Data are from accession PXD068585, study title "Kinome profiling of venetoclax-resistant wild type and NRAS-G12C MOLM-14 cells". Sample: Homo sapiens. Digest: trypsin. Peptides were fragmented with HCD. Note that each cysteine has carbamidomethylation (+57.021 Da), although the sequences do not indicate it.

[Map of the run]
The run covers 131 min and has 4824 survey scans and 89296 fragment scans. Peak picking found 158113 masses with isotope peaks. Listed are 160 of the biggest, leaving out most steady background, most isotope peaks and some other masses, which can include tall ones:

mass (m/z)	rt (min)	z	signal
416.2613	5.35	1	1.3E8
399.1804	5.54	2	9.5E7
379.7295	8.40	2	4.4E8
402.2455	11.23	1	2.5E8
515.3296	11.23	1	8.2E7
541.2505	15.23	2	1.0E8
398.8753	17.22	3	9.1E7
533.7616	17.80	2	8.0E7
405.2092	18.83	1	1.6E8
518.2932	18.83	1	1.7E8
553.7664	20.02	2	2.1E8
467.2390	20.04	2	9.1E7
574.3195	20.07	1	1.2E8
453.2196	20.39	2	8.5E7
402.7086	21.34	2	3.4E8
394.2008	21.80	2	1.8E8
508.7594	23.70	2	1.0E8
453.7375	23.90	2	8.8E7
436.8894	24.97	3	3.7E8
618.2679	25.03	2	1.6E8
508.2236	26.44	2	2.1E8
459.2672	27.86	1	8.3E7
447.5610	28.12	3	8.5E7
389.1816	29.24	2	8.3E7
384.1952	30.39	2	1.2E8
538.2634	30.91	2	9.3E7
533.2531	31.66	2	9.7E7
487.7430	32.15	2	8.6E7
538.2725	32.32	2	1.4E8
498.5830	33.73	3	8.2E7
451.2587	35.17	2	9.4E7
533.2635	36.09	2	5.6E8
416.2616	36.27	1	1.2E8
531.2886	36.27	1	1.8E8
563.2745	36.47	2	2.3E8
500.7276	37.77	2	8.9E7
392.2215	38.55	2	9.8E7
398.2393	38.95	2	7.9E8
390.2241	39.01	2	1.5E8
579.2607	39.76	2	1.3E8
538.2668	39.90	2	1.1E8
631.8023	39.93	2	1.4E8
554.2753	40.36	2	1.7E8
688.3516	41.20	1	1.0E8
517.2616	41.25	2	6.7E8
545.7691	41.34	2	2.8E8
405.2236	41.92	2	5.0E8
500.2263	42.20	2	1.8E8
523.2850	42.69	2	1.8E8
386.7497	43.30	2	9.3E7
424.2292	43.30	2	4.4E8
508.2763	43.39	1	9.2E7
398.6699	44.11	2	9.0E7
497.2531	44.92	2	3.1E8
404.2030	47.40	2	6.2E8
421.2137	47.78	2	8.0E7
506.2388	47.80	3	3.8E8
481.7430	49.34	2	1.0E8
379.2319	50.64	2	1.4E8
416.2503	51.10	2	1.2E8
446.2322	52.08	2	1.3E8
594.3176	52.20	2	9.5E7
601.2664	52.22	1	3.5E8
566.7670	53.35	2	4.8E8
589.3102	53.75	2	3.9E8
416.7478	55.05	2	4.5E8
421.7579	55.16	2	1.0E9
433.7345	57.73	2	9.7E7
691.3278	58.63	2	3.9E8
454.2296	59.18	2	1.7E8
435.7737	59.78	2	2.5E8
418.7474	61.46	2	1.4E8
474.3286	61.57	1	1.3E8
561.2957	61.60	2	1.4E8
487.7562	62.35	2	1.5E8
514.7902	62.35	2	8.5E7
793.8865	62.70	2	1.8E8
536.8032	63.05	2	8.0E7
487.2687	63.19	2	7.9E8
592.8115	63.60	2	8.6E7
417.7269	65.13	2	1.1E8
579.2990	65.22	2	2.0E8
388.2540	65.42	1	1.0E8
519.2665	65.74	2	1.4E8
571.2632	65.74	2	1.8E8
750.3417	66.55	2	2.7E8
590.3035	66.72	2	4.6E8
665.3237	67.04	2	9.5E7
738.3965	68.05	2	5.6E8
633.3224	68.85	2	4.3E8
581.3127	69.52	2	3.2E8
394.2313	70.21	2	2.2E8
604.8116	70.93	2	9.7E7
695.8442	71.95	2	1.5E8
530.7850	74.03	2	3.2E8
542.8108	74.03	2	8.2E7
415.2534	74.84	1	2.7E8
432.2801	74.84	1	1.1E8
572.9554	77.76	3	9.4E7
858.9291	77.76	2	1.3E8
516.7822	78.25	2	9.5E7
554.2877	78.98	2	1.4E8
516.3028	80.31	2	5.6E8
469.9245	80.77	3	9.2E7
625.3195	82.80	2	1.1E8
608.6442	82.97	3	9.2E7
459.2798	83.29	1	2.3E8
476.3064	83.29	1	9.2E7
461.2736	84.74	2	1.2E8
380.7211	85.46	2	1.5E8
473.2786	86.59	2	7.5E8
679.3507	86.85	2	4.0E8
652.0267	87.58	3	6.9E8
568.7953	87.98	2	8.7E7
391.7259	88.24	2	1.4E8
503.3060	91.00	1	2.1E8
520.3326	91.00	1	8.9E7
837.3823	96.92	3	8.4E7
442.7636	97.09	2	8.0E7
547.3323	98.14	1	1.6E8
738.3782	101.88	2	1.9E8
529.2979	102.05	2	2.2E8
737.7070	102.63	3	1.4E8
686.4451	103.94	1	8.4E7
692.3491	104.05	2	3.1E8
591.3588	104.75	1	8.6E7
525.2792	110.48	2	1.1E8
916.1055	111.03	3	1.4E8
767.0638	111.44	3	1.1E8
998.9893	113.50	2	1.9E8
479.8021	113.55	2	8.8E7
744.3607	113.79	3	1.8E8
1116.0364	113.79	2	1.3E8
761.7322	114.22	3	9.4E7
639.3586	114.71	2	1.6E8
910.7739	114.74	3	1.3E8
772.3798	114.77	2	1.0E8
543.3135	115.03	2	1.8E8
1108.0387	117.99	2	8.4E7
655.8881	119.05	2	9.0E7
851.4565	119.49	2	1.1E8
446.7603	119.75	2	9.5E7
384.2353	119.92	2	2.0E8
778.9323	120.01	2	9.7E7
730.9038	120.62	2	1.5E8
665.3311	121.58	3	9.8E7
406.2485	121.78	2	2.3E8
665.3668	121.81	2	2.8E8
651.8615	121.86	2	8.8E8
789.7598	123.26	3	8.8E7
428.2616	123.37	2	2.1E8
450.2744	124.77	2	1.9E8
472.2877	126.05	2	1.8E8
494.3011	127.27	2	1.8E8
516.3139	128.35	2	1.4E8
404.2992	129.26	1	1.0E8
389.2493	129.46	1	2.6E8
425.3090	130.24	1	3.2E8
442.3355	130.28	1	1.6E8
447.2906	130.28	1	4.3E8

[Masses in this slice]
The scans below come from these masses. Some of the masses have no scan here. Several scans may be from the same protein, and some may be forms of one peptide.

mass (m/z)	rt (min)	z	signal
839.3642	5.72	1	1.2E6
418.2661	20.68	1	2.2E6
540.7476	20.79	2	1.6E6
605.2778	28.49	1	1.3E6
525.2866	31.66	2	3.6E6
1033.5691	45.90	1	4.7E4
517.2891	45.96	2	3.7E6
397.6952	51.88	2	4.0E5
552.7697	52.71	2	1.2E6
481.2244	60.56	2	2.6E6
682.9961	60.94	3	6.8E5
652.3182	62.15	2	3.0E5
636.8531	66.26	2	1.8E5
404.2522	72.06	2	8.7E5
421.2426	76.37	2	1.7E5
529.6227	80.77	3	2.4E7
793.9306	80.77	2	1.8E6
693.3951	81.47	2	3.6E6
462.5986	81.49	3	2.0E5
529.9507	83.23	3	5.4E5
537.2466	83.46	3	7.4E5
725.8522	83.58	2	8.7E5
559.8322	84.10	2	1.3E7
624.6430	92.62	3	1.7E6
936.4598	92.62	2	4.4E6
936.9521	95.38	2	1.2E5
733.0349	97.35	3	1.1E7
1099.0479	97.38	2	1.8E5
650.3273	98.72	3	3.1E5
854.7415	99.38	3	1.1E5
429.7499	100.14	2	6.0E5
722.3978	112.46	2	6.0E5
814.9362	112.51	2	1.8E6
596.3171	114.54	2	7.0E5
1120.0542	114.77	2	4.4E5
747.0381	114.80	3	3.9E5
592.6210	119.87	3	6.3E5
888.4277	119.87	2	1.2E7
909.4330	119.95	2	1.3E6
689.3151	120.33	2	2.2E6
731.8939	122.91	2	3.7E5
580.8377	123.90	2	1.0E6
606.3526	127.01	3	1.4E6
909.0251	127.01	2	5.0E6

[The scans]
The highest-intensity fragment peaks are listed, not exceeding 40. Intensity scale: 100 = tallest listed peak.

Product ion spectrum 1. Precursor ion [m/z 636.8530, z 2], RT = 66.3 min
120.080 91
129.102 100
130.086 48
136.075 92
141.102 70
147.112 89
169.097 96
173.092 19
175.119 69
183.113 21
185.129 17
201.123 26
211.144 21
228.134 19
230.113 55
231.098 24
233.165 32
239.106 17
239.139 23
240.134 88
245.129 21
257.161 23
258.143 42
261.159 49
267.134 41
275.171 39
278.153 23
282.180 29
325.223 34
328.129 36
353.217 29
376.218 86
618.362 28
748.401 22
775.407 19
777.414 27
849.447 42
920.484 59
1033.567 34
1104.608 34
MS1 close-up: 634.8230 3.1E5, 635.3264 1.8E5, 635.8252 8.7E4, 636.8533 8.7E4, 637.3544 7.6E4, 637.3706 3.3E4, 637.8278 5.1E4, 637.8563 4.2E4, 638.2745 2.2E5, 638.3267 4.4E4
Peptide: APALATGNTVVMK
P(correct): 99%
Source protein: Aldehyde dehydrogenase X, mitochondrial (ALDH1B1, P30837)
Interpreted peaks:
129.102 y1-H2O
169.097 b2
147.112 y1
240.134 b3
141.102 a2
920.484 y9
230.113 internal ATG
130.086 y1-NH3
849.447 y8
1033.567 y10
325.223 a4
1104.608 y11
353.217 b4
282.180 internal PAL
278.153 y2
748.401 y7

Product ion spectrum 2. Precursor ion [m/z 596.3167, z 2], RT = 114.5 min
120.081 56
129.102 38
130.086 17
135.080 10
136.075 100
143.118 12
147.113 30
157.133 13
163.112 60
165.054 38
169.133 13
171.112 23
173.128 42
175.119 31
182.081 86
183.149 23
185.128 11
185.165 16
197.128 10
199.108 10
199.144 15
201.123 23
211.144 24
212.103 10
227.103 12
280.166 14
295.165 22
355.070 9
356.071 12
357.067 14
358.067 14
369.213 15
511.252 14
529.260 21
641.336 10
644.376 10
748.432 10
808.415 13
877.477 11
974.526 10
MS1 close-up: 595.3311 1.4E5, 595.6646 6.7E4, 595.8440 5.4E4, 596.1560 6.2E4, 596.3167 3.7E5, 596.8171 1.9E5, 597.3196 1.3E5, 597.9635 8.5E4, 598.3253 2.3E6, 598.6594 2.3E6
Peptide: VAEQTPLSALY
P(correct): 85%
Also possible: none of these (confidence 15%)
Source protein: Aldehyde dehydrogenase X, mitochondrial (ALDH1B1, P30837)
Interpreted peaks:
136.075 immonium Y
182.081 y1
171.112 b2
295.165 y2
529.260 b5
369.213 internal PLSA
511.252 b5-H2O
808.415 b8-H2O
143.118 a2

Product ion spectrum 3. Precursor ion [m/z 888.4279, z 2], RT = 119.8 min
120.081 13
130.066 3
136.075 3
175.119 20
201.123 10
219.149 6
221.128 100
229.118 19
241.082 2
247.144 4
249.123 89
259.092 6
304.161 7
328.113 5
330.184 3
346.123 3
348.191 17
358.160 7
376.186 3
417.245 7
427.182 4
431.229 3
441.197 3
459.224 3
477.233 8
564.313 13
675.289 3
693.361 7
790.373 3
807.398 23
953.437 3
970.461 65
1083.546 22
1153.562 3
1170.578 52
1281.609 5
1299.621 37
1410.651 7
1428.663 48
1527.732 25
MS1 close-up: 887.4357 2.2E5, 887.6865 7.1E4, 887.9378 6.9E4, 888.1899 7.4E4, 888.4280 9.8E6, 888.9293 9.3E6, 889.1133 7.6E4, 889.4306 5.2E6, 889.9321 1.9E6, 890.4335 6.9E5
Peptide: TFVEESIYNEFLER
P(correct): 99%
Source protein: Aldehyde dehydrogenase X, mitochondrial (ALDH1B1, P30837)
Interpreted peaks:
221.128 a2
249.123 b2
970.461 y7
1170.578 y9
1428.663 y11
1299.621 y10
1527.732 y12
807.398 y6
1083.546 y8
175.119 y1
229.118 internal VE
348.191 b3
564.313 y4
120.081 immonium F
201.123 internal SI
477.233 b4
358.160 internal VEE
417.245 y3
693.361 y5
1410.651 y11-H2O
304.161 y2
259.092 internal EE
219.149 internal FV-CO
1281.609 y10-H2O
328.113 internal EES-H2O
247.144 internal FV
346.123 internal EES
330.184 b3-H2O
136.075 immonium Y
790.373 y6-NH3
376.186 internal FVE
953.437 y7-NH3
459.224 b4-H2O
241.082 internal EE-H2O

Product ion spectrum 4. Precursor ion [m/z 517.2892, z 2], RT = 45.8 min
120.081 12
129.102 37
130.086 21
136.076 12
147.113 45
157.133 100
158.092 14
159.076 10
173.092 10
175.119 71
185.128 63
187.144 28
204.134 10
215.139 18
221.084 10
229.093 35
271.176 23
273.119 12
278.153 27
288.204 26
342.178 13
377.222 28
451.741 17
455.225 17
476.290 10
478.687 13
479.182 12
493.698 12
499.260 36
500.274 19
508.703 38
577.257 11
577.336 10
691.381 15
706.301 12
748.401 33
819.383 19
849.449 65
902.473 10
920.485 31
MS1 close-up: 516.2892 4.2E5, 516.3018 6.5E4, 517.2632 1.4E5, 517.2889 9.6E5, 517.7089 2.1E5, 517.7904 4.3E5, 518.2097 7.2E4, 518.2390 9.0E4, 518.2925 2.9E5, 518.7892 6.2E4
Relative to scan 1, the neutral mass is about 239.13 Da lighter. The peaks in common include scan 1's y1, y2, y7, y8 and y9.
Peptide: LATGNTVVMK
P(correct): 99%
Source protein: Aldehyde dehydrogenase X, mitochondrial (ALDH1B1, P30837)
Interpreted peaks:
157.133 a2
849.449 y8
185.128 b2
147.113 y1
129.102 y1-H2O
748.401 y7
920.485 y9
377.222 y3
278.153 y2
130.086 y1-NH3
451.741 y9-H2O++
691.381 y6
273.119 internal TGN
577.336 y5
159.076 internal TG
902.473 y9-H2O
476.290 y4
173.092 internal AT

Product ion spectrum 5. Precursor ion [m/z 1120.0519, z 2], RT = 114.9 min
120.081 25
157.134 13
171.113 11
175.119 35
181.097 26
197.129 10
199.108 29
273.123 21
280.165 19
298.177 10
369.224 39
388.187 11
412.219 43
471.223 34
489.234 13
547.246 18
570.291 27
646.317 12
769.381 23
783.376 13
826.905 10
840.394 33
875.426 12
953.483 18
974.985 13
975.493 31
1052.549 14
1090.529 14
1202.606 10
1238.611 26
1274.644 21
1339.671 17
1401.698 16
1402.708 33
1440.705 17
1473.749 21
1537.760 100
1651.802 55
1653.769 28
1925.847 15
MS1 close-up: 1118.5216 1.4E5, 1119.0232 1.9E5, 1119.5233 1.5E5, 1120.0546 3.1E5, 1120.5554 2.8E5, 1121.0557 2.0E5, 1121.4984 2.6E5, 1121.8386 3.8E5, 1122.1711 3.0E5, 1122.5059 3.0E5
Peptide: (ac)-TFPTVNPTTGEVIGHVAEGDR
P(correct): 90%
Source protein: Aldehyde dehydrogenase X, mitochondrial (ALDH1B1, P30837)
Interpreted peaks:
1537.760 y15
1651.802 y16
412.219 internal PTVN
175.119 y1
471.223 b4-H2O
840.394 y8
975.493 b19++
199.108 internal PT
570.291 b5-H2O
1238.611 y12
181.097 internal PT-H2O
120.081 immonium F
769.381 y15++
273.123 b2-H2O
280.165 internal PTV-H2O
953.483 y9
547.246 y5
1339.671 y13
1440.705 y14
1052.549 y10
489.234 b4
974.985 y19++
783.376 y7
646.317 y6
388.187 b3
171.113 internal IG
298.177 internal PTV

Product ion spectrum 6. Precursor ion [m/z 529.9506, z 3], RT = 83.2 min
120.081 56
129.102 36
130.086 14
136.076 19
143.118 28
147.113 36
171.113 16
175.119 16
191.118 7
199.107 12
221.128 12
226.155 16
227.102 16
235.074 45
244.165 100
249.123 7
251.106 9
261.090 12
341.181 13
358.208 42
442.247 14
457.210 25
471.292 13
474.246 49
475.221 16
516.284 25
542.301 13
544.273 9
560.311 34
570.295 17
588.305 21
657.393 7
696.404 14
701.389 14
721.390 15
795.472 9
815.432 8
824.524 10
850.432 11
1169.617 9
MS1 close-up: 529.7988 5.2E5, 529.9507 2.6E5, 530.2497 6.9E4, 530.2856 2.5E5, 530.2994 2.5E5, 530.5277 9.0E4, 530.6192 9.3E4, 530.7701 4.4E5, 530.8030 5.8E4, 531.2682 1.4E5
Peptide: VAFTGSTEVGHLIQ(deam)K
P(correct): 85%
Also possible: none of these (confidence 15%)
Source protein: Aldehyde dehydrogenase X, mitochondrial (ALDH1B1, P30837)
Interpreted peaks:
120.081 immonium F
147.113 y1
129.102 y1-H2O
143.118 a2
171.113 b2
130.086 y1-NH3
696.404 y6
795.472 y7
1169.617 y11

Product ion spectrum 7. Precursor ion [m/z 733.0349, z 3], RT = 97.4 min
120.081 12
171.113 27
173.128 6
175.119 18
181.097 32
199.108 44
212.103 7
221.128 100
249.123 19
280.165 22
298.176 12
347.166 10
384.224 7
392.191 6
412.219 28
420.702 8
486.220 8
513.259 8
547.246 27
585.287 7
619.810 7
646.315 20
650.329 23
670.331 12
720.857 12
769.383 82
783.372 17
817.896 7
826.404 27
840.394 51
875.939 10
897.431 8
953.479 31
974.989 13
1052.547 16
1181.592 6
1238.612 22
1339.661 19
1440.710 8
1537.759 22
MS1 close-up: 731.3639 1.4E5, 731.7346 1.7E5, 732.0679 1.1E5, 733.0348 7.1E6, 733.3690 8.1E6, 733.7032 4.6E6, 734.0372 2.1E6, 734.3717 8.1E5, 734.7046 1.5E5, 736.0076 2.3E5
Compared with scan 5, this peptide measures about 42.01 Da lighter. Shared peaks include that scan's y9, y10, y12, y13, y14, y15, y15++ and y19++.
Peptide: TFPTVNPTTGEVIGHVAEGDR
P(correct): 99%
Source protein: Aldehyde dehydrogenase X, mitochondrial (ALDH1B1, P30837)
Interpreted peaks:
221.128 a2
769.383 y15++
840.394 y8
199.108 internal PT
181.097 internal PT-H2O
953.479 y9
412.219 internal PTVN
826.404 y16++
547.246 y5
171.113 internal IG
650.329 y19+++
280.165 internal PTV-H2O
1238.612 y12
1537.759 y15
646.315 y6
1339.661 y13
249.123 b2
175.119 y1
783.372 y7
1052.547 y10
974.989 y19++
720.857 y14++
120.081 immonium F
298.176 internal PTV
670.331 y13++
347.166 y3
875.939 y17++
420.702 y8++
1440.710 y14
486.220 internal PTTGE
619.810 y12++
585.287 internal PTTGEV
212.103 internal NP
817.896 y16-NH3++
392.191 y7++
1181.592 y11

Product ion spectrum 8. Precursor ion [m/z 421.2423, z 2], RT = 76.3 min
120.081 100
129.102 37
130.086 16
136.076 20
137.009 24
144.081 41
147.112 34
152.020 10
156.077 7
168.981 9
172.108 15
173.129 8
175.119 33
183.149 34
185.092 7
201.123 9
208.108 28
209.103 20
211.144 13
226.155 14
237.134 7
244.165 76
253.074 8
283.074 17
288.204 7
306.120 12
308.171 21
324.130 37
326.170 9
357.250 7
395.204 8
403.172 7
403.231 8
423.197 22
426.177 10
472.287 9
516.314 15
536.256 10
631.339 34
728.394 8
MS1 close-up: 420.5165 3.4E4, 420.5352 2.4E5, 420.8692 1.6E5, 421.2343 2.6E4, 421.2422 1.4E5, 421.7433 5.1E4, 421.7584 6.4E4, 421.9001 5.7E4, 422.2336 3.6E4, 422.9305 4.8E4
Peptide: (+26)-LADLVER
P(correct): 50%
Also possible: none of these (confidence 50%)
Source protein: Aldehyde dehydrogenase X, mitochondrial (ALDH1B1, P30837) (or a close relative), if the peptide is right
Interpreted peaks:
183.149 a2
631.339 y5
175.119 y1
516.314 y4
211.144 b2
326.170 b3
403.231 y3

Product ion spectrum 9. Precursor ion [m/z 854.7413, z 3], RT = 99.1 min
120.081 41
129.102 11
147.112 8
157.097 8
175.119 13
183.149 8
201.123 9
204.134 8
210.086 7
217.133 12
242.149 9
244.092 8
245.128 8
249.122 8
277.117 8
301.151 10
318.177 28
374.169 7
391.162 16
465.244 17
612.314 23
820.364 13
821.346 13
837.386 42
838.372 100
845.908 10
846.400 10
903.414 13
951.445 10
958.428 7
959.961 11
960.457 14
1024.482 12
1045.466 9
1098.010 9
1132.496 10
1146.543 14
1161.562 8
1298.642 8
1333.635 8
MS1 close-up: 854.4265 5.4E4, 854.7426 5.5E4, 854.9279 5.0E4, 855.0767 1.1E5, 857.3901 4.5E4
Peptide: VGNPFELDTQQGPQ(deam)VDKEQFER
P(correct): 65%
Also possible: VGNPFELDTQQGPQVDKEQ(deam)FER (confidence 5%); VGNPFELDTQQ(deam)GPQVDKEQFER (confidence 5%); VGNPFELDTQ(deam)QGPQVDKEQFER (confidence 5%); none of these (confidence 20%)
The doubt is over which residue is modified.
Source protein: Aldehyde dehydrogenase X, mitochondrial (ALDH1B1, P30837)
Interpreted peaks (best match):
837.386 y14-NH3++
120.081 immonium F
1146.543 y19++
960.457 y16++ isotope
175.119 y1
903.414 y15++
1024.482 y17++
129.102 a2
959.961 y16++
845.908 y14++
951.445 y7
1098.010 y18++
157.097 b2
1333.635 y11
1161.562 y9-H2O
374.169 internal PFE

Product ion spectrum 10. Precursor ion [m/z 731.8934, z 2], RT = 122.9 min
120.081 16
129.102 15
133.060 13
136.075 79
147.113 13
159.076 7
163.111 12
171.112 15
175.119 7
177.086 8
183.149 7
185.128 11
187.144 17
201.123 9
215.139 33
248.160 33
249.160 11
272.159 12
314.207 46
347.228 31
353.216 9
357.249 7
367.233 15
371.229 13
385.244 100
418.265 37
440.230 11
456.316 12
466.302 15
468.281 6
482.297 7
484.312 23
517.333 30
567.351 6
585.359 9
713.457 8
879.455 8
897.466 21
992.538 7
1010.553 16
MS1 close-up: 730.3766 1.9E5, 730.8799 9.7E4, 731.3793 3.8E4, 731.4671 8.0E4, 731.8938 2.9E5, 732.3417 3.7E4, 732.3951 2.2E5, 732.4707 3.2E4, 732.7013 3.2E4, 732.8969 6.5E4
Peptide: VAEQTPLSALYLAS
P(correct): 85%
Also possible: none of these (confidence 15%)
Source protein: Aldehyde dehydrogenase X, mitochondrial (ALDH1B1, P30837)
Interpreted peaks:
385.244 internal LSAL
136.075 immonium Y
897.466 b9
1010.553 b10
171.112 b2
272.159 a3
177.086 y2
879.455 b9-H2O
159.076 y2-H2O
482.297 internal PLSAL
992.538 b10-H2O

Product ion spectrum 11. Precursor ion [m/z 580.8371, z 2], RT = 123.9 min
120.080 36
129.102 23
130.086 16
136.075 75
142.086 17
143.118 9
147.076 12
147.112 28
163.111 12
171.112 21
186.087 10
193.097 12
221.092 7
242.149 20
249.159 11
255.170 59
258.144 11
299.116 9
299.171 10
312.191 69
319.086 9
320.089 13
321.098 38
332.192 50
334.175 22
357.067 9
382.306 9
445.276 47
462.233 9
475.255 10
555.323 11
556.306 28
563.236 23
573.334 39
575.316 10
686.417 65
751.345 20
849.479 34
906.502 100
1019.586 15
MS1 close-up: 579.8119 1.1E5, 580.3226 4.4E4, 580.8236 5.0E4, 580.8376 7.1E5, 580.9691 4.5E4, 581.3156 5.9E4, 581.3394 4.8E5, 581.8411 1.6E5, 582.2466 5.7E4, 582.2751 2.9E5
Peptide: (ac)-VLGYIQLGQK
P(correct): 90%
Source protein: Aldehyde dehydrogenase X, mitochondrial (ALDH1B1, P30837)
Interpreted peaks:
906.502 y8
136.075 immonium Y
312.191 b3
686.417 y6
255.170 b2
332.192 y3
445.276 y4
573.334 y5
849.479 y7
147.112 y1
556.306 y5-NH3
129.102 y1-H2O
334.175 internal LGY
171.112 internal LG
242.149 internal IQ
142.086 b1
130.086 y1-NH3
1019.586 y9
193.097 internal GY-CO
258.144 y2-NH3
299.171 internal QLG
475.255 b4
186.087 internal GQ
143.118 internal LG-CO
462.233 internal GYIQ
221.092 internal GY

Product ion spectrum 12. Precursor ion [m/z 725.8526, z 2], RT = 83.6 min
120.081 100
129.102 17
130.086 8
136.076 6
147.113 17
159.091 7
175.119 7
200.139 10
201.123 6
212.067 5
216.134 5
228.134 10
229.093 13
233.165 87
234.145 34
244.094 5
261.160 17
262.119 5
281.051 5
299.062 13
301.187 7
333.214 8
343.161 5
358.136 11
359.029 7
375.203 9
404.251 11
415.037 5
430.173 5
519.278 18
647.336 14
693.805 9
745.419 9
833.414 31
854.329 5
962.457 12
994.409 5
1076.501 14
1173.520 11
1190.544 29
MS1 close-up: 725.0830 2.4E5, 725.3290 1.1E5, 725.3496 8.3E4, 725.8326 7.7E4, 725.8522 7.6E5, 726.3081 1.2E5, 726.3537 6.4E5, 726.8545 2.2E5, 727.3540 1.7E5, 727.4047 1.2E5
Peptide: FINNEWQDAVSK
P(correct): 99%
Source protein: Aldehyde dehydrogenase X, mitochondrial (ALDH1B1, P30837)
Interpreted peaks:
120.081 immonium F
233.165 a2
234.145 y2
833.414 y7
1190.544 y10
519.278 y5
129.102 y1-H2O
147.113 y1
261.160 b2
647.336 y6
1076.501 y9
229.093 internal NN
962.457 y8
404.251 y4
1173.520 y10-NH3
358.136 internal NNE
228.134 internal IN
200.139 internal IN-CO
375.203 b3
333.214 y3
130.086 y1-NH3
159.091 immonium W
244.094 internal NE
216.134 y2-H2O
430.173 internal NEW

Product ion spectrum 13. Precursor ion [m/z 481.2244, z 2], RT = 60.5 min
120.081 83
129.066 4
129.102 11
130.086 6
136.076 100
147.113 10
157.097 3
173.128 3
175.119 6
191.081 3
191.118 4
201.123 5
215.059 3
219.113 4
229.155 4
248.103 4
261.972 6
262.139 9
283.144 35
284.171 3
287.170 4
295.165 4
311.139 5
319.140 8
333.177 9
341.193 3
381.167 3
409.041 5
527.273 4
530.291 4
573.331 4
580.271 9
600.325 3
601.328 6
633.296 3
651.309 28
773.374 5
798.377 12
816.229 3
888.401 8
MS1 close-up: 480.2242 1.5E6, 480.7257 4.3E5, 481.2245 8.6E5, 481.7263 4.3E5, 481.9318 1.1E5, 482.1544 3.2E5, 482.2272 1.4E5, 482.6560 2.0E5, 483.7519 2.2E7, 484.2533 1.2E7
Peptide: YFAGW(kyn)ADK
P(correct): 90%
Source protein: Aldehyde dehydrogenase X, mitochondrial (ALDH1B1, P30837) (or a close relative)
Interpreted peaks:
136.076 immonium Y
120.081 immonium F
283.144 a2
651.309 y6
798.377 y7
129.102 y1-H2O
147.113 y1
262.139 y2
580.271 y5
333.177 y3
319.140 internal AGW(kyn)
130.086 y1-NH3
311.139 b2
248.103 internal GW(kyn)
129.066 internal AG
219.113 internal FA
191.118 internal FA-CO
633.296 y6-H2O

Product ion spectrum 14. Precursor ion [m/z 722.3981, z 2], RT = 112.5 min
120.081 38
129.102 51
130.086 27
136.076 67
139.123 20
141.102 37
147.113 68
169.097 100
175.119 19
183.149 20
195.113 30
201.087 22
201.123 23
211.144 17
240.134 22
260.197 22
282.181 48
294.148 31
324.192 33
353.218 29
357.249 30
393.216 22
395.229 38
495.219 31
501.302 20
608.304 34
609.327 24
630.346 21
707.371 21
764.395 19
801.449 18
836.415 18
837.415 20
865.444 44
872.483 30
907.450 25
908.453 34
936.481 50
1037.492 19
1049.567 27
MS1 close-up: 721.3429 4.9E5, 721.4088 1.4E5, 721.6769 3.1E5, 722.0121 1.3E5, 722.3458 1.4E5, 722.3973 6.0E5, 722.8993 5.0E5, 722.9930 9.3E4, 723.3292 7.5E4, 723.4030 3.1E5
Peptide: (ac)-LAPALATGNTVVM(ox)K
P(correct): 85%
Also possible: none of these (confidence 15%)
Source protein: Aldehyde dehydrogenase X, mitochondrial (ALDH1B1, P30837)
Interpreted peaks:
147.113 y1
129.102 y1-H2O
936.481 y9
282.181 internal PAL
865.444 y8
395.229 b4
324.192 b3
294.148 y2
872.483 y9-CH4SO
353.218 internal APAL
130.086 y1-NH3
1049.567 y10
609.327 y12++
240.134 internal APA
393.216 y3
707.371 y6
764.395 y7
801.449 y8-CH4SO

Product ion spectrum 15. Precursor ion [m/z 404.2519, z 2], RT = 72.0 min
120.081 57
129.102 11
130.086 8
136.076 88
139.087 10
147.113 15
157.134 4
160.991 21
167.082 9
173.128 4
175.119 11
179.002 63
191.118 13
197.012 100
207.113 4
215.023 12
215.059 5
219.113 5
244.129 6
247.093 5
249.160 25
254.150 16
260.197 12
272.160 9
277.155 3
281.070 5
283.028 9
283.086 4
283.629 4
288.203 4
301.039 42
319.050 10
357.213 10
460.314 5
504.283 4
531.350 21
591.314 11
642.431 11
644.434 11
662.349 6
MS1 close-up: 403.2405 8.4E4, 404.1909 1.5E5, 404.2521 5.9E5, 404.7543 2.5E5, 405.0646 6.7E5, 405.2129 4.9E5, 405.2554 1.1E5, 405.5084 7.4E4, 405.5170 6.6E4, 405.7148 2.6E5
Peptide: YLASLIK
P(correct): 90%
Source protein: Aldehyde dehydrogenase X, mitochondrial (ALDH1B1, P30837)
Interpreted peaks:
136.076 immonium Y
249.160 a2
531.350 y5
254.150 internal LAS-H2O
147.113 y1
260.197 y2
644.434 y6
129.102 y1-H2O
272.160 internal LAS
130.086 y1-NH3
460.314 y4
277.155 b2

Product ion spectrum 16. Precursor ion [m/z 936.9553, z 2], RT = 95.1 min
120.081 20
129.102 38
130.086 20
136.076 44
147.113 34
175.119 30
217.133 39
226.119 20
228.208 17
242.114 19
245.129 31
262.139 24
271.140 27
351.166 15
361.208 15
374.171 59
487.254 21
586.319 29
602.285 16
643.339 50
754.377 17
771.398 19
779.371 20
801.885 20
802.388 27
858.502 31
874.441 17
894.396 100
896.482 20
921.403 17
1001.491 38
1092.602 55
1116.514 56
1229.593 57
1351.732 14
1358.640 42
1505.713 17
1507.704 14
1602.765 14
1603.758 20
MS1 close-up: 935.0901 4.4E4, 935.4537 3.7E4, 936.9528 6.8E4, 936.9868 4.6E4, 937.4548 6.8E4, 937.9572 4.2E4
Peptide: VGNPFELDTQ(deam)QGPQVDK
P(correct): 95%
Source protein: Aldehyde dehydrogenase X, mitochondrial (ALDH1B1, P30837)
Interpreted peaks:
374.171 internal PFE
1229.593 y11
1116.514 y10
643.339 y6
1358.640 y12
217.133 internal PF-CO
129.102 a2
1001.491 y9
147.113 y1
245.129 internal PF
586.319 y5
802.388 y14++ isotope
271.140 b3
262.139 y2
487.254 internal PFEL
801.885 y14++
226.119 internal PQ
120.081 immonium F
1603.758 y14 isotope
130.086 y1-NH3
771.398 y7
1505.713 y13
754.377 y7-NH3
602.285 internal PFELD
361.208 y3
351.166 b4-NH3
1602.765 y14

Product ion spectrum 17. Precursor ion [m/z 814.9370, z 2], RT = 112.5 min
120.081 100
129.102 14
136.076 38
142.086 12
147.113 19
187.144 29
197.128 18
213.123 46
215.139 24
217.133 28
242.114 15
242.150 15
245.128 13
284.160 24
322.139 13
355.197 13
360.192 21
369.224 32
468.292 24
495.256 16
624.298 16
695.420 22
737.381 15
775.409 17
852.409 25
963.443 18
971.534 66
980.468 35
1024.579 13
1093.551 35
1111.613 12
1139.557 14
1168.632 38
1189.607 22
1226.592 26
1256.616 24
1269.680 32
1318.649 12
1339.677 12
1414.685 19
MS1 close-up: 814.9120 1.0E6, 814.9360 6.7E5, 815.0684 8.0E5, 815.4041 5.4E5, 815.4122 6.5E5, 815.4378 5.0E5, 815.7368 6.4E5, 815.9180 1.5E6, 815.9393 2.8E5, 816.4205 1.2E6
Peptide: (ac)-VAFTGSTEVGHLIQK
P(correct): 80%
Also possible: none of these (confidence 20%)
Source protein: Aldehyde dehydrogenase X, mitochondrial (ALDH1B1, P30837), if the peptide is right
Interpreted peaks:
120.081 immonium F
213.123 b2
1168.632 y11
1269.680 y12
695.420 y6
360.192 b3
147.113 y1
129.102 y1-H2O
1024.579 y9
1111.613 y10
142.086 b1

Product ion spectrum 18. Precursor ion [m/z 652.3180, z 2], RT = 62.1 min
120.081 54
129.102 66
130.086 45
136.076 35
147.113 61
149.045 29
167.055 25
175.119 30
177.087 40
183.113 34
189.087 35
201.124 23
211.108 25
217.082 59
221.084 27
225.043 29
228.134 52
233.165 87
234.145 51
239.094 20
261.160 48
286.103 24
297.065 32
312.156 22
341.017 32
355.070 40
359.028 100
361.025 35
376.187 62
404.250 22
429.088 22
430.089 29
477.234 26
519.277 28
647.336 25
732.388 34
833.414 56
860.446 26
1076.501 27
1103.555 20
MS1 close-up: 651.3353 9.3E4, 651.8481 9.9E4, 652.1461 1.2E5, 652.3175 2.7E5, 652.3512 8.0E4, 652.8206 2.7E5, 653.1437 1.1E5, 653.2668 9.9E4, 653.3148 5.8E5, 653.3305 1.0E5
Against scan 12, the neutral mass is about 147.07 Da lighter. Shared peaks include that scan's y1, y2, y4, y5, y6, y7 and y9. Moved by the same mass: that scan's b3 to 228.134 (b2 here).
Peptide: INNEWQDAVSK
P(correct): 99%
Source protein: Aldehyde dehydrogenase X, mitochondrial (ALDH1B1, P30837)
Interpreted peaks:
129.102 y1-H2O
147.113 y1
833.414 y7
228.134 b2
234.145 y2
130.086 y1-NH3
519.277 y5
1076.501 y9
211.108 b2-NH3
647.336 y6
404.250 y4

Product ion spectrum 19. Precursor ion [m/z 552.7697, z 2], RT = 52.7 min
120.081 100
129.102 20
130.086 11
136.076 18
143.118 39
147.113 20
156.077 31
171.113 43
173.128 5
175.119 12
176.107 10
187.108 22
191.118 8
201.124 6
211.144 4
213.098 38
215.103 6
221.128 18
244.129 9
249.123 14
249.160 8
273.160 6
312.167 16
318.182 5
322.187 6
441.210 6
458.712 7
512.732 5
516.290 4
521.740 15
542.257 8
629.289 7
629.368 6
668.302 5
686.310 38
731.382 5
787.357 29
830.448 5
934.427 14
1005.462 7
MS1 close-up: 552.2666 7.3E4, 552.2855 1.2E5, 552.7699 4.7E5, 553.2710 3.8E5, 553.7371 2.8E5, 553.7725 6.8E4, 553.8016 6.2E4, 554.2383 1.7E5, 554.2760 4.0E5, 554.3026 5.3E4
Relative to scan 6, this peptide measures about 483.31 Da lighter. Shared peaks include that scan's b2. Shifted by that mass: that scan's y6 to 213.098 (y2 here), y7 to 312.167 (y3 here), y11 to 686.310 (y7 here).
Peptide: VAFTGSTEVGH
P(correct): 99%
Source protein: Aldehyde dehydrogenase X, mitochondrial (ALDH1B1, P30837)
Interpreted peaks:
120.081 immonium F
171.113 b2
143.118 a2
686.310 y7
213.098 y2
156.077 y1
787.357 y8
221.128 internal FT-CO
312.167 y3
934.427 y9
249.123 internal FT
542.257 y5
629.289 y6
1005.462 y10
458.712 y9-H2O++
441.210 y4
318.182 b3
668.302 y7-H2O

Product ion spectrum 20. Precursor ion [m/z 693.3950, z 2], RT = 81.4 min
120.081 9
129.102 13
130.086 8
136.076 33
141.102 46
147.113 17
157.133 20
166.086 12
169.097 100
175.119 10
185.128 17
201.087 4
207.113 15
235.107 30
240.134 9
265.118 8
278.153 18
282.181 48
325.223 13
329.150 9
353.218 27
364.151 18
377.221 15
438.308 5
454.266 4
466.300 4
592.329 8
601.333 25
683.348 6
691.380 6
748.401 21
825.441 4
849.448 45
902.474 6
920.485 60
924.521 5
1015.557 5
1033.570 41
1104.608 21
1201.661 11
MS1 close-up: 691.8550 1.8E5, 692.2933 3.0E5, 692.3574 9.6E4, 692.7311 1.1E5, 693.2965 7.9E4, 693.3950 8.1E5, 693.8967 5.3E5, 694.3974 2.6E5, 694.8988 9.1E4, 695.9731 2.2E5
Compared with scan 1, this peptide measures about 113.08 Da heavier. The peaks in common include scan 1's y1, y2, y7, y8, y9, y10 and y11. Moved by the same mass: that scan's b2 to 282.181 (b3 here), b3 to 353.218 (b4 here), b4 to 466.300 (b5 here).
Peptide: LAPALATGNTVVMK
P(correct): 99%
Source protein: Aldehyde dehydrogenase X, mitochondrial (ALDH1B1, P30837)
Interpreted peaks:
169.097 internal AP
920.485 y9
282.181 b3
141.102 internal AP-CO
849.448 y8
1033.570 y10
353.218 b4
601.333 y12++
748.401 y7
1104.608 y11
157.133 a2
278.153 y2
185.128 b2
147.113 y1
377.221 y3
325.223 a4
129.102 y1-H2O
1201.661 y12
240.134 internal APA
130.086 y1-NH3
592.329 y12-H2O++
691.380 y6
902.474 y9-H2O
1015.557 y10-H2O
438.308 a5
466.300 b5
454.266 internal PALAT

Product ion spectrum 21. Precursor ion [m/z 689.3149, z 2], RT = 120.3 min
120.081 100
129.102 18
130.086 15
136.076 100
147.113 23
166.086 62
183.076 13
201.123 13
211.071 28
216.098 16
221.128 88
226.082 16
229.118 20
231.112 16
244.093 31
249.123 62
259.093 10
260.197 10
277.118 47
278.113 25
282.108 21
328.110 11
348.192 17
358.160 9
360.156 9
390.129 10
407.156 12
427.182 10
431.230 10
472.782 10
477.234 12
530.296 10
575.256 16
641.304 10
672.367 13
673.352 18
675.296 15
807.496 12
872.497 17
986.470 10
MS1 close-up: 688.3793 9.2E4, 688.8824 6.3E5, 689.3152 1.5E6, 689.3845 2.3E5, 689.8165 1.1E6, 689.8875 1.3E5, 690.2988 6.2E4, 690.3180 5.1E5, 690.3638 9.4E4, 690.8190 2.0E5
Against scan 3, this peptide measures about 398.23 Da lighter. Recurring here: scan 3's b2, b3 and b4. Moved by the same mass: that scan's y4 to 166.086 (y1 here).
Peptide: TFVEESIYNEF
P(correct): 70%
Also possible: none of these (confidence 30%)
Source protein: Aldehyde dehydrogenase X, mitochondrial (ALDH1B1, P30837), if the peptide is right
Interpreted peaks:
120.081 immonium F
136.076 immonium Y
221.128 a2
166.086 y1
249.123 b2
277.118 y2-H2O
244.093 internal NE
278.113 internal YN
229.118 internal VE
348.192 b3
226.082 internal NE-H2O
231.112 b2-H2O
216.098 internal NE-CO
675.296 b6-H2O
201.123 internal SI
407.156 internal YNE
477.234 b4
259.093 internal EE
358.160 internal VEE

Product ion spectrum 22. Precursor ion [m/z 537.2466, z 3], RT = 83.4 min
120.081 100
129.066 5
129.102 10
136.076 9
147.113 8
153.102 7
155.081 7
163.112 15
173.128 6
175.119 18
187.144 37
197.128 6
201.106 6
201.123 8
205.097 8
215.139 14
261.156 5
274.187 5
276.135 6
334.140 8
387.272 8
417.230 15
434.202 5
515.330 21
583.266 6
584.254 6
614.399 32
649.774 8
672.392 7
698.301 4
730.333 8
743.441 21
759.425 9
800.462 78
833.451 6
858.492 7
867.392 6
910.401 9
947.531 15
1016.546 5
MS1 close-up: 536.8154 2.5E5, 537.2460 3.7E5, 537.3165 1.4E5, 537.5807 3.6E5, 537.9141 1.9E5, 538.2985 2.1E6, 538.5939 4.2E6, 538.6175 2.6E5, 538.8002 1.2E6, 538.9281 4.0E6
Peptide: TIPMDGQHFCFTR
P(correct): 99%
Source protein: Aldehyde dehydrogenase X, mitochondrial (ALDH1B1, P30837)
Interpreted peaks:
120.081 immonium F
187.144 a2
175.119 y1
215.139 b2
730.333 y5
649.774 y10++
584.254 y9++
867.392 y6
583.266 y4
197.128 b2-H2O
434.202 y6++
698.301 y11++

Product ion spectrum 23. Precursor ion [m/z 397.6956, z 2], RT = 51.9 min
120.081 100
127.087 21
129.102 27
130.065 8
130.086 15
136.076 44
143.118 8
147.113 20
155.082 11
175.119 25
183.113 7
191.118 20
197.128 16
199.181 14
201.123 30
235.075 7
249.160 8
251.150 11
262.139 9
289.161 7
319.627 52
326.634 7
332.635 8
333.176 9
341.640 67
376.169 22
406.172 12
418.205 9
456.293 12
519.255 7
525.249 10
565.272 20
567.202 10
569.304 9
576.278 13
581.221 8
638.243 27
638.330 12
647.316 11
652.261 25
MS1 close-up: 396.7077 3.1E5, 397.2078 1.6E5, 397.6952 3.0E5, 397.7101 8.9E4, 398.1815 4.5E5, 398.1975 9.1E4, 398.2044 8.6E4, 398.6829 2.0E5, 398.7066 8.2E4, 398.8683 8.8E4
Compared with scan 13, the neutral mass is about 167.06 Da lighter. Shared peaks include that scan's y1, y2 and y3.
Peptide: FAGWADK
P(correct): 95%
Source protein: Aldehyde dehydrogenase X, mitochondrial (ALDH1B1, P30837) (or a close relative)
Interpreted peaks:
120.081 immonium F
129.102 y1-H2O
147.113 y1
191.118 a2
130.086 y1-NH3
576.278 y5
647.316 y6
333.176 y3
262.139 y2
519.255 y4

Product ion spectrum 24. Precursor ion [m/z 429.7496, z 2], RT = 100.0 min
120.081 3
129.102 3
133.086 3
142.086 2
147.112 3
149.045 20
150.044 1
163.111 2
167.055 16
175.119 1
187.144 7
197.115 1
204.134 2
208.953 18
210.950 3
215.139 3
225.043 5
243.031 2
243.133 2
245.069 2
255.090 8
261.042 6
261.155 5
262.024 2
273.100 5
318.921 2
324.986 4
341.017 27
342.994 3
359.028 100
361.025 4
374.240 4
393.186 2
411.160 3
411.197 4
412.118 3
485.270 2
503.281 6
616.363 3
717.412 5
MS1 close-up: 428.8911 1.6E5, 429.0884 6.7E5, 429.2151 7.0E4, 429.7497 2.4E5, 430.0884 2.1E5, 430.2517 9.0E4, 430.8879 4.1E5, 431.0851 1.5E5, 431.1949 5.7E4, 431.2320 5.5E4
Peptide: (ac)-VTLELGGK
P(correct): 40%
Also possible: none of these (confidence 60%)
Source protein: Aldehyde dehydrogenase X, mitochondrial (ALDH1B1, P30837) (or a close relative), if the peptide is right
Interpreted peaks:
503.281 y5
717.412 y7
261.155 y3
374.240 y4
129.102 y1-H2O
215.139 a2
616.363 y6
147.112 y1
142.086 b1
243.133 b2
204.134 y2

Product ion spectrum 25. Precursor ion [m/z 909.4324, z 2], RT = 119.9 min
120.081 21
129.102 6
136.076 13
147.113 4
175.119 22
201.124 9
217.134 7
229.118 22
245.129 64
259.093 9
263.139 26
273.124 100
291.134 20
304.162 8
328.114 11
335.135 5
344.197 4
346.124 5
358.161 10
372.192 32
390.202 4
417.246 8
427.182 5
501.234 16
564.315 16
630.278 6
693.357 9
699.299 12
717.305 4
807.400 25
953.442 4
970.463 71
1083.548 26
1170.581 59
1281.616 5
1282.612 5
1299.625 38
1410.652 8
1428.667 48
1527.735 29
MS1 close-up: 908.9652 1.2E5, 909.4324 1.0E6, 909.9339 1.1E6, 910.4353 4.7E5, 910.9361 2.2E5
Against scan 3, this peptide measures about 42.01 Da heavier. Recurring here: scan 3's y5, y6, y7, y8, y9, y10, y11 and y12. Shifted by that mass: scan 3's b2 to 291.134, b3 to 390.202.
Peptide: (ac)-TFVEESIYNEFLER
P(correct): 60%
Also possible: none of these (confidence 40%)
Source protein: Aldehyde dehydrogenase X, mitochondrial (ALDH1B1, P30837), if the peptide is right
Interpreted peaks:
273.124 b2-H2O
970.463 y7
1170.581 y9
1428.667 y11
1299.625 y10
372.192 b3-H2O
1527.735 y12
1083.548 y8
263.139 a2
807.400 y6
175.119 y1
229.118 internal VE
120.081 immonium F
291.134 b2
564.315 y4
501.234 b4-H2O
136.076 immonium Y
328.114 internal EES-H2O
358.161 internal VEE
259.093 internal EE
201.124 internal SI
693.357 y5
304.162 y2
1410.652 y11-H2O
417.246 y3
630.278 b5-H2O
1282.612 y10-H2O isotope
346.124 internal EES
1281.616 y10-H2O
717.305 b6-H2O
390.202 b3
953.442 y7-NH3

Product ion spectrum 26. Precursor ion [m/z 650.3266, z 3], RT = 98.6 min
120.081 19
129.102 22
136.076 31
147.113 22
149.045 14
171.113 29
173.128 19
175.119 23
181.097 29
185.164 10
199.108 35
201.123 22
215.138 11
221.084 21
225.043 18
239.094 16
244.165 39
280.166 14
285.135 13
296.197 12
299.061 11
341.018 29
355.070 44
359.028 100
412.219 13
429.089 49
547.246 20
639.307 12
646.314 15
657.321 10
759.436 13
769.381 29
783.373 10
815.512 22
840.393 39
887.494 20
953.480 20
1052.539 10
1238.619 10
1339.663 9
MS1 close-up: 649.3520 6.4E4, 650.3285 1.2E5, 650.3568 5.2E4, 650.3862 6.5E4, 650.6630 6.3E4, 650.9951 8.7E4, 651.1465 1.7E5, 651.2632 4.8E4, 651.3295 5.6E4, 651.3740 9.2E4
Against scan 7, this peptide measures about 248.12 Da lighter. Recurring here: that scan's y6, y7, y8, y9, y10, y12, y13 and y15++.
Peptide: PTVNPTTGEVIGHVAEGDR
P(correct): 99%
Source protein: Aldehyde dehydrogenase X, mitochondrial (ALDH1B1, P30837)
Interpreted peaks:
840.393 y8
199.108 b2
171.113 a2
181.097 b2-H2O
769.381 y15++
175.119 y1
547.246 y5
953.480 y9
646.314 y6
280.166 b3-H2O
412.219 b4
1238.619 y12
1052.539 y10
783.373 y7
1339.663 y13

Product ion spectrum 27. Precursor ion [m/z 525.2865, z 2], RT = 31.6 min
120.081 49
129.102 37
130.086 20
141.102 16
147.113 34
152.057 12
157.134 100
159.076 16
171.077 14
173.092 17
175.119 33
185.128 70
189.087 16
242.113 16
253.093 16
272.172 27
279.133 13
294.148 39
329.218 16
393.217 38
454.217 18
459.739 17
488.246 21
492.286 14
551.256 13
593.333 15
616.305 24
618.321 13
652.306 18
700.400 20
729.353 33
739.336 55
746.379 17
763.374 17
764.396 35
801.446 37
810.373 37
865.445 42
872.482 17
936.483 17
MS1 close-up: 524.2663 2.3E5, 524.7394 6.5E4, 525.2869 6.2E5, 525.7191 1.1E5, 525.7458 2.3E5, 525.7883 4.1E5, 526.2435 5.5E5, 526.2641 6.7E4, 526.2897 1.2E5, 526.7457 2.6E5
Against scan 4, the neutral mass is about 15.99 Da heavier. The peaks in common include that scan's b2 and y1. Shifted by that mass: that scan's y2 to 294.148, y3 to 393.217, y4 to 492.286, y5 to 593.333, y7 to 764.396.
Peptide: LATGNTVVM(ox)K
P(correct): 99%
Source protein: Aldehyde dehydrogenase X, mitochondrial (ALDH1B1, P30837)
Interpreted peaks:
157.134 a2
185.128 b2
865.445 y8
294.148 y2
393.217 y3
129.102 y1-H2O
801.446 y8-CH4SO
764.396 y7
147.113 y1
700.400 y7-CH4SO
130.086 y1-NH3
459.739 y9-H2O++
173.092 internal AT
936.483 y9
746.379 y7-H2O
872.482 y9-CH4SO
159.076 internal TG
329.218 y3-CH4SO
593.333 y5
492.286 y4

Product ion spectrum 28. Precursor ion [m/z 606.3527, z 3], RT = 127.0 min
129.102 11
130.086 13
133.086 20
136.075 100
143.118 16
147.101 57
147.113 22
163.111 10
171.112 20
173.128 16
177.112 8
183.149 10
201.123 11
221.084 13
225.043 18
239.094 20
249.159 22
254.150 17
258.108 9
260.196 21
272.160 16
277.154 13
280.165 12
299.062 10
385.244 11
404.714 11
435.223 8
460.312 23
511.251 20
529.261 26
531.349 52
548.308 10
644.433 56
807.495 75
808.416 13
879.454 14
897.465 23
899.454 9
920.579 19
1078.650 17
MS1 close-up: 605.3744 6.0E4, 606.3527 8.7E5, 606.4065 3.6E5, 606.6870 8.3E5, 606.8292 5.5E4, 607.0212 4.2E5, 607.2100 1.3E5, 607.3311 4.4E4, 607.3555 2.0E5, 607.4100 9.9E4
Against scan 10, the neutral mass is about 354.26 Da heavier. Recurring here: scan 10's b2 and b9. Moved by the same mass: scan 10's y2 to 531.349 (y5 here).
Peptide: VAEQTPLSALYLASLIK
P(correct): 99%
Source protein: Aldehyde dehydrogenase X, mitochondrial (ALDH1B1, P30837)
Interpreted peaks:
136.075 immonium Y
807.495 y7
644.433 y6
531.349 y5
529.261 b5
897.465 b9
460.312 y4
249.159 internal LY-CO
147.113 y1
260.196 y2
171.112 b2
511.251 b5-H2O
920.579 y8
1078.650 y10
272.160 a3
143.118 a2
173.128 internal LS-CO
879.454 b9-H2O
277.154 internal LY
808.416 b8-H2O
130.086 y1-NH3
201.123 internal LS
385.244 internal LSAL
129.102 y1-H2O
258.108 internal EQ
435.223 internal SALY

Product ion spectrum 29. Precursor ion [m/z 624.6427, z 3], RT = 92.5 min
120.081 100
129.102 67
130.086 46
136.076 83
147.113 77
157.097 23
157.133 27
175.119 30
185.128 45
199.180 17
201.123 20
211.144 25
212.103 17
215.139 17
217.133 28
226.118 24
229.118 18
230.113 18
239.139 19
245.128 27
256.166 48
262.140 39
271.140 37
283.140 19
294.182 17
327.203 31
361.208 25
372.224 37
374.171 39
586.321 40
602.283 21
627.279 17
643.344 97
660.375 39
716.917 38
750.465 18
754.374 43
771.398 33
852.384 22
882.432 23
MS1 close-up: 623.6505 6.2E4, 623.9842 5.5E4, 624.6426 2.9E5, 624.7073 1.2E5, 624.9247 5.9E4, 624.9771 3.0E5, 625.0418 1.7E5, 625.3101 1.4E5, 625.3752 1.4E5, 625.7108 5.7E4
Compared with scan 16, the neutral mass is about 0.99 Da lighter. Shared peaks include scan 16's b3, y1, y2, y3, y5, y6 and y7.
Peptide: VGNPFELDTQQGPQVDK
P(correct): 99%
Source protein: Aldehyde dehydrogenase X, mitochondrial (ALDH1B1, P30837)
Interpreted peaks:
120.081 immonium F
643.344 y6
147.113 y1
129.102 a2
130.086 y1-NH3
754.374 y7-NH3
586.321 y5
262.140 y2
374.171 internal PFE
271.140 b3
771.398 y7
217.133 internal PF-CO
245.128 internal PF
361.208 y3
226.118 internal PQ
157.097 b2
882.432 y8-NH3
602.283 internal PFELD
201.123 internal LD-CO
283.140 internal QGP
229.118 internal LD
230.113 internal TQ
627.279 b6-NH3
212.103 internal NP
Likely interfering peptide: LAAAILGGVDQIHIKPGAK [z=3] - b2 185.128, b3 256.166, b4 327.203, y4 372.224, y7 750.465

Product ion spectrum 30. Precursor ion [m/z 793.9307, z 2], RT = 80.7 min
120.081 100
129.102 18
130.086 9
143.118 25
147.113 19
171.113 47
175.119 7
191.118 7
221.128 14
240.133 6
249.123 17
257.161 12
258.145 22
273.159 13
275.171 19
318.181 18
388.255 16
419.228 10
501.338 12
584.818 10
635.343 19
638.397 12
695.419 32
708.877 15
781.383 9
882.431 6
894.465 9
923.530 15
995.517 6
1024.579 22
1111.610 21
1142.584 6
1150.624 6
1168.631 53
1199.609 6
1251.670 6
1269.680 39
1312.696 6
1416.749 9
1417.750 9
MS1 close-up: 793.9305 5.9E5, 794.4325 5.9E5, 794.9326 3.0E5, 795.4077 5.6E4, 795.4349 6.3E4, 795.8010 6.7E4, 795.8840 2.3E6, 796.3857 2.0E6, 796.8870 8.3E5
Compared with scan 6, this peptide measures about 0.98 Da lighter. Recurring here: that scan's b2 and y1. Moved by the same mass: that scan's y6 to 695.419, y11 to 1168.631.
Peptide: VAFTGSTEVGHLIQK
P(correct): 99%
Source protein: Aldehyde dehydrogenase X, mitochondrial (ALDH1B1, P30837)
Interpreted peaks:
120.081 immonium F
1168.631 y11
171.113 b2
1269.680 y12
695.419 y6
143.118 a2
1024.579 y9
258.145 y2-NH3
1111.610 y10
275.171 y2
635.343 y12++
147.113 y1
129.102 y1-H2O
318.181 b3
249.123 internal FT
388.255 y3
923.530 y8
708.877 y13++
221.128 internal FT-CO
638.397 y5
257.161 y2-H2O
501.338 y4
419.228 b4
584.818 y11++
1417.750 y13 isotope
1416.749 y13
130.086 y1-NH3
1251.670 y12-H2O
1150.624 y11-H2O
1199.609 b12
1312.696 b13

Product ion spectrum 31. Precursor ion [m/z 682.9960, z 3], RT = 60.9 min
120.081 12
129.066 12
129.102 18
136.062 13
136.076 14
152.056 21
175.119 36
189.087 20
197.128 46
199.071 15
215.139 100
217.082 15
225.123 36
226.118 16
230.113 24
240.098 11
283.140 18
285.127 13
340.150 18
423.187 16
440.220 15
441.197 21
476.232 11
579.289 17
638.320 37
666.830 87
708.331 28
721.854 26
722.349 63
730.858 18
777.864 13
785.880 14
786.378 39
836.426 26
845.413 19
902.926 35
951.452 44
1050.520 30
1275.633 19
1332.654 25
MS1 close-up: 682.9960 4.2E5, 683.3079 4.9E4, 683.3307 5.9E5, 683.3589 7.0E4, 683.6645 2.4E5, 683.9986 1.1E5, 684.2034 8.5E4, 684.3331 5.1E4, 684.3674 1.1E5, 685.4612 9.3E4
Peptide: ELDTQQGPQVDKEQFER
P(correct): 99%
Source protein: Aldehyde dehydrogenase X, mitochondrial (ALDH1B1, P30837)
Interpreted peaks:
215.139 a2
666.830 y11++
722.349 y12-NH3++
951.452 y7
786.378 y13-NH3++
638.320 y10++
225.123 b2-H2O
175.119 y1
902.926 y15++
1050.520 y8
708.331 y5
836.426 y6
721.854 y12-H2O++
1332.654 y11
230.113 internal TQ
441.197 b4-H2O
189.087 internal DT-CO
845.413 y14++
1275.633 y10
340.150 b3-H2O
283.140 internal QGP
730.858 y12++
579.289 y4
226.118 y3++
217.082 internal DT
199.071 internal DT-H2O
785.880 y13-H2O++
120.081 immonium F
476.232 y7++

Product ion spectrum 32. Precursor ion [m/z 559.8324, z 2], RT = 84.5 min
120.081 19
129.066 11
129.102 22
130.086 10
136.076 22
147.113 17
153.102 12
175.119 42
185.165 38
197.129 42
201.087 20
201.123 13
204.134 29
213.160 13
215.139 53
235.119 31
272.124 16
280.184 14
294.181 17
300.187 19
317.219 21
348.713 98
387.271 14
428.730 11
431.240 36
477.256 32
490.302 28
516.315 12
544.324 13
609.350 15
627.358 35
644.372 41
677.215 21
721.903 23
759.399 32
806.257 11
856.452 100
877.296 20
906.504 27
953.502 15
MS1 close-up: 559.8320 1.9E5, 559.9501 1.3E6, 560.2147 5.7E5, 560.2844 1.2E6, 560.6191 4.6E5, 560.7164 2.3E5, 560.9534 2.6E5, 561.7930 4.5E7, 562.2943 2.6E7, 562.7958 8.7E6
Relative to scan 11, this peptide measures about 42.01 Da lighter. The peaks in common include scan 11's y1 and y8. Shifted by that mass: scan 11's b2 to 213.160.
Peptide: VLGYIQLGQK
P(correct): 60%
Also possible: none of these (confidence 40%)
Source protein: Aldehyde dehydrogenase X, mitochondrial (ALDH1B1, P30837), if the peptide is right
Interpreted peaks:
185.165 a2
906.504 y8
129.102 y1-H2O
136.076 immonium Y
147.113 y1
213.160 b2
130.086 y1-NH3

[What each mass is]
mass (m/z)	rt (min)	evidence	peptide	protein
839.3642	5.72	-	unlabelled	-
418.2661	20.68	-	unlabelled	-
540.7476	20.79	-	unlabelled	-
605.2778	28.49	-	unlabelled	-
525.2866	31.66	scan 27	LATGNTVVM(ox)K	ALDH1B1
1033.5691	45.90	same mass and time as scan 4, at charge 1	LATGNTVVMK	ALDH1B1
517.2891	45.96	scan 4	LATGNTVVMK	ALDH1B1
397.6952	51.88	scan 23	FAGWADK	ALDH1B1 (or a close relative)
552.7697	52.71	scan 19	VAFTGSTEVGH	ALDH1B1
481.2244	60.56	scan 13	YFAGW(kyn)ADK	ALDH1B1 (or a close relative)
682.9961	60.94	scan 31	ELDTQQGPQVDKEQFER	ALDH1B1
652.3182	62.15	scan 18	INNEWQDAVSK	ALDH1B1
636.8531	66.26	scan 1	APALATGNTVVMK	ALDH1B1
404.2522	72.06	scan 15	YLASLIK	ALDH1B1
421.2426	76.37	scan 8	(+26)-LADLVER (uncertain)	ALDH1B1 (or a close relative), if the peptide is right
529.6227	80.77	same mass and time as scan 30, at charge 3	VAFTGSTEVGHLIQK	ALDH1B1
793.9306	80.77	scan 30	VAFTGSTEVGHLIQK	ALDH1B1
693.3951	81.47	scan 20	LAPALATGNTVVMK	ALDH1B1
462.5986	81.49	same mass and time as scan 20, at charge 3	LAPALATGNTVVMK	ALDH1B1
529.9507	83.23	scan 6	VAFTGSTEVGHLIQ(deam)K	ALDH1B1
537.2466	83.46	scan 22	TIPMDGQHFCFTR	ALDH1B1
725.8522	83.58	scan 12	FINNEWQDAVSK	ALDH1B1
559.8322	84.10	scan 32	VLGYIQLGQK (uncertain)	ALDH1B1, if the peptide is right
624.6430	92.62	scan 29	VGNPFELDTQQGPQVDK	ALDH1B1
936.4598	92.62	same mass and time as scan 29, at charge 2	VGNPFELDTQQGPQVDK	ALDH1B1
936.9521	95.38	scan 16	VGNPFELDTQ(deam)QGPQVDK	ALDH1B1
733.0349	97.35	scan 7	TFPTVNPTTGEVIGHVAEGDR	ALDH1B1
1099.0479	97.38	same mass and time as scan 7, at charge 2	TFPTVNPTTGEVIGHVAEGDR	ALDH1B1
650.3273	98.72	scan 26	PTVNPTTGEVIGHVAEGDR	ALDH1B1
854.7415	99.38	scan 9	VGNPFELDTQQGPQ(deam)VDKEQFER (site uncertain)	ALDH1B1
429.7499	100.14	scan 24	(ac)-VTLELGGK (only a guess)	ALDH1B1 (or a close relative), if the peptide is right
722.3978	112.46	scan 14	(ac)-LAPALATGNTVVM(ox)K	ALDH1B1
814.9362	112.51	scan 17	(ac)-VAFTGSTEVGHLIQK (uncertain)	ALDH1B1, if the peptide is right
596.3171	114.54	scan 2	VAEQTPLSALY	ALDH1B1
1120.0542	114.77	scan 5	(ac)-TFPTVNPTTGEVIGHVAEGDR	ALDH1B1
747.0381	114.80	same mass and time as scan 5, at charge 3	(ac)-TFPTVNPTTGEVIGHVAEGDR	ALDH1B1
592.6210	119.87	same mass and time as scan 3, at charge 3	TFVEESIYNEFLER	ALDH1B1
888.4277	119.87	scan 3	TFVEESIYNEFLER	ALDH1B1
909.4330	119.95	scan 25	(ac)-TFVEESIYNEFLER (uncertain)	ALDH1B1, if the peptide is right
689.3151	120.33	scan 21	TFVEESIYNEF (uncertain)	ALDH1B1, if the peptide is right
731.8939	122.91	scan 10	VAEQTPLSALYLAS	ALDH1B1
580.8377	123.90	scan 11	(ac)-VLGYIQLGQK	ALDH1B1
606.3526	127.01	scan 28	VAEQTPLSALYLASLIK	ALDH1B1
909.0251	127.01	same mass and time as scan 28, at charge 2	VAEQTPLSALYLASLIK	ALDH1B1

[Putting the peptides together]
- Scans 1, 2, 3, 4, 5, 6, 7, 9, 10, 11, 12, 13, 14, 15, 16, 18, 19, 20, 22, 23, 26, 27, 28, 29, 30 and 31: 21 peptides of Aldehyde dehydrogenase X, mitochondrial (ALDH1B1, P30837). These scans cover residues 40-51, 53-73, 148-155, 160-172, 196-226, 258-272, 325-338 and 348-379 of its 517 residues. 2 of the peptides could also come from a close relative. Scans 8, 17, 21, 24, 25 and 32 may belong here too.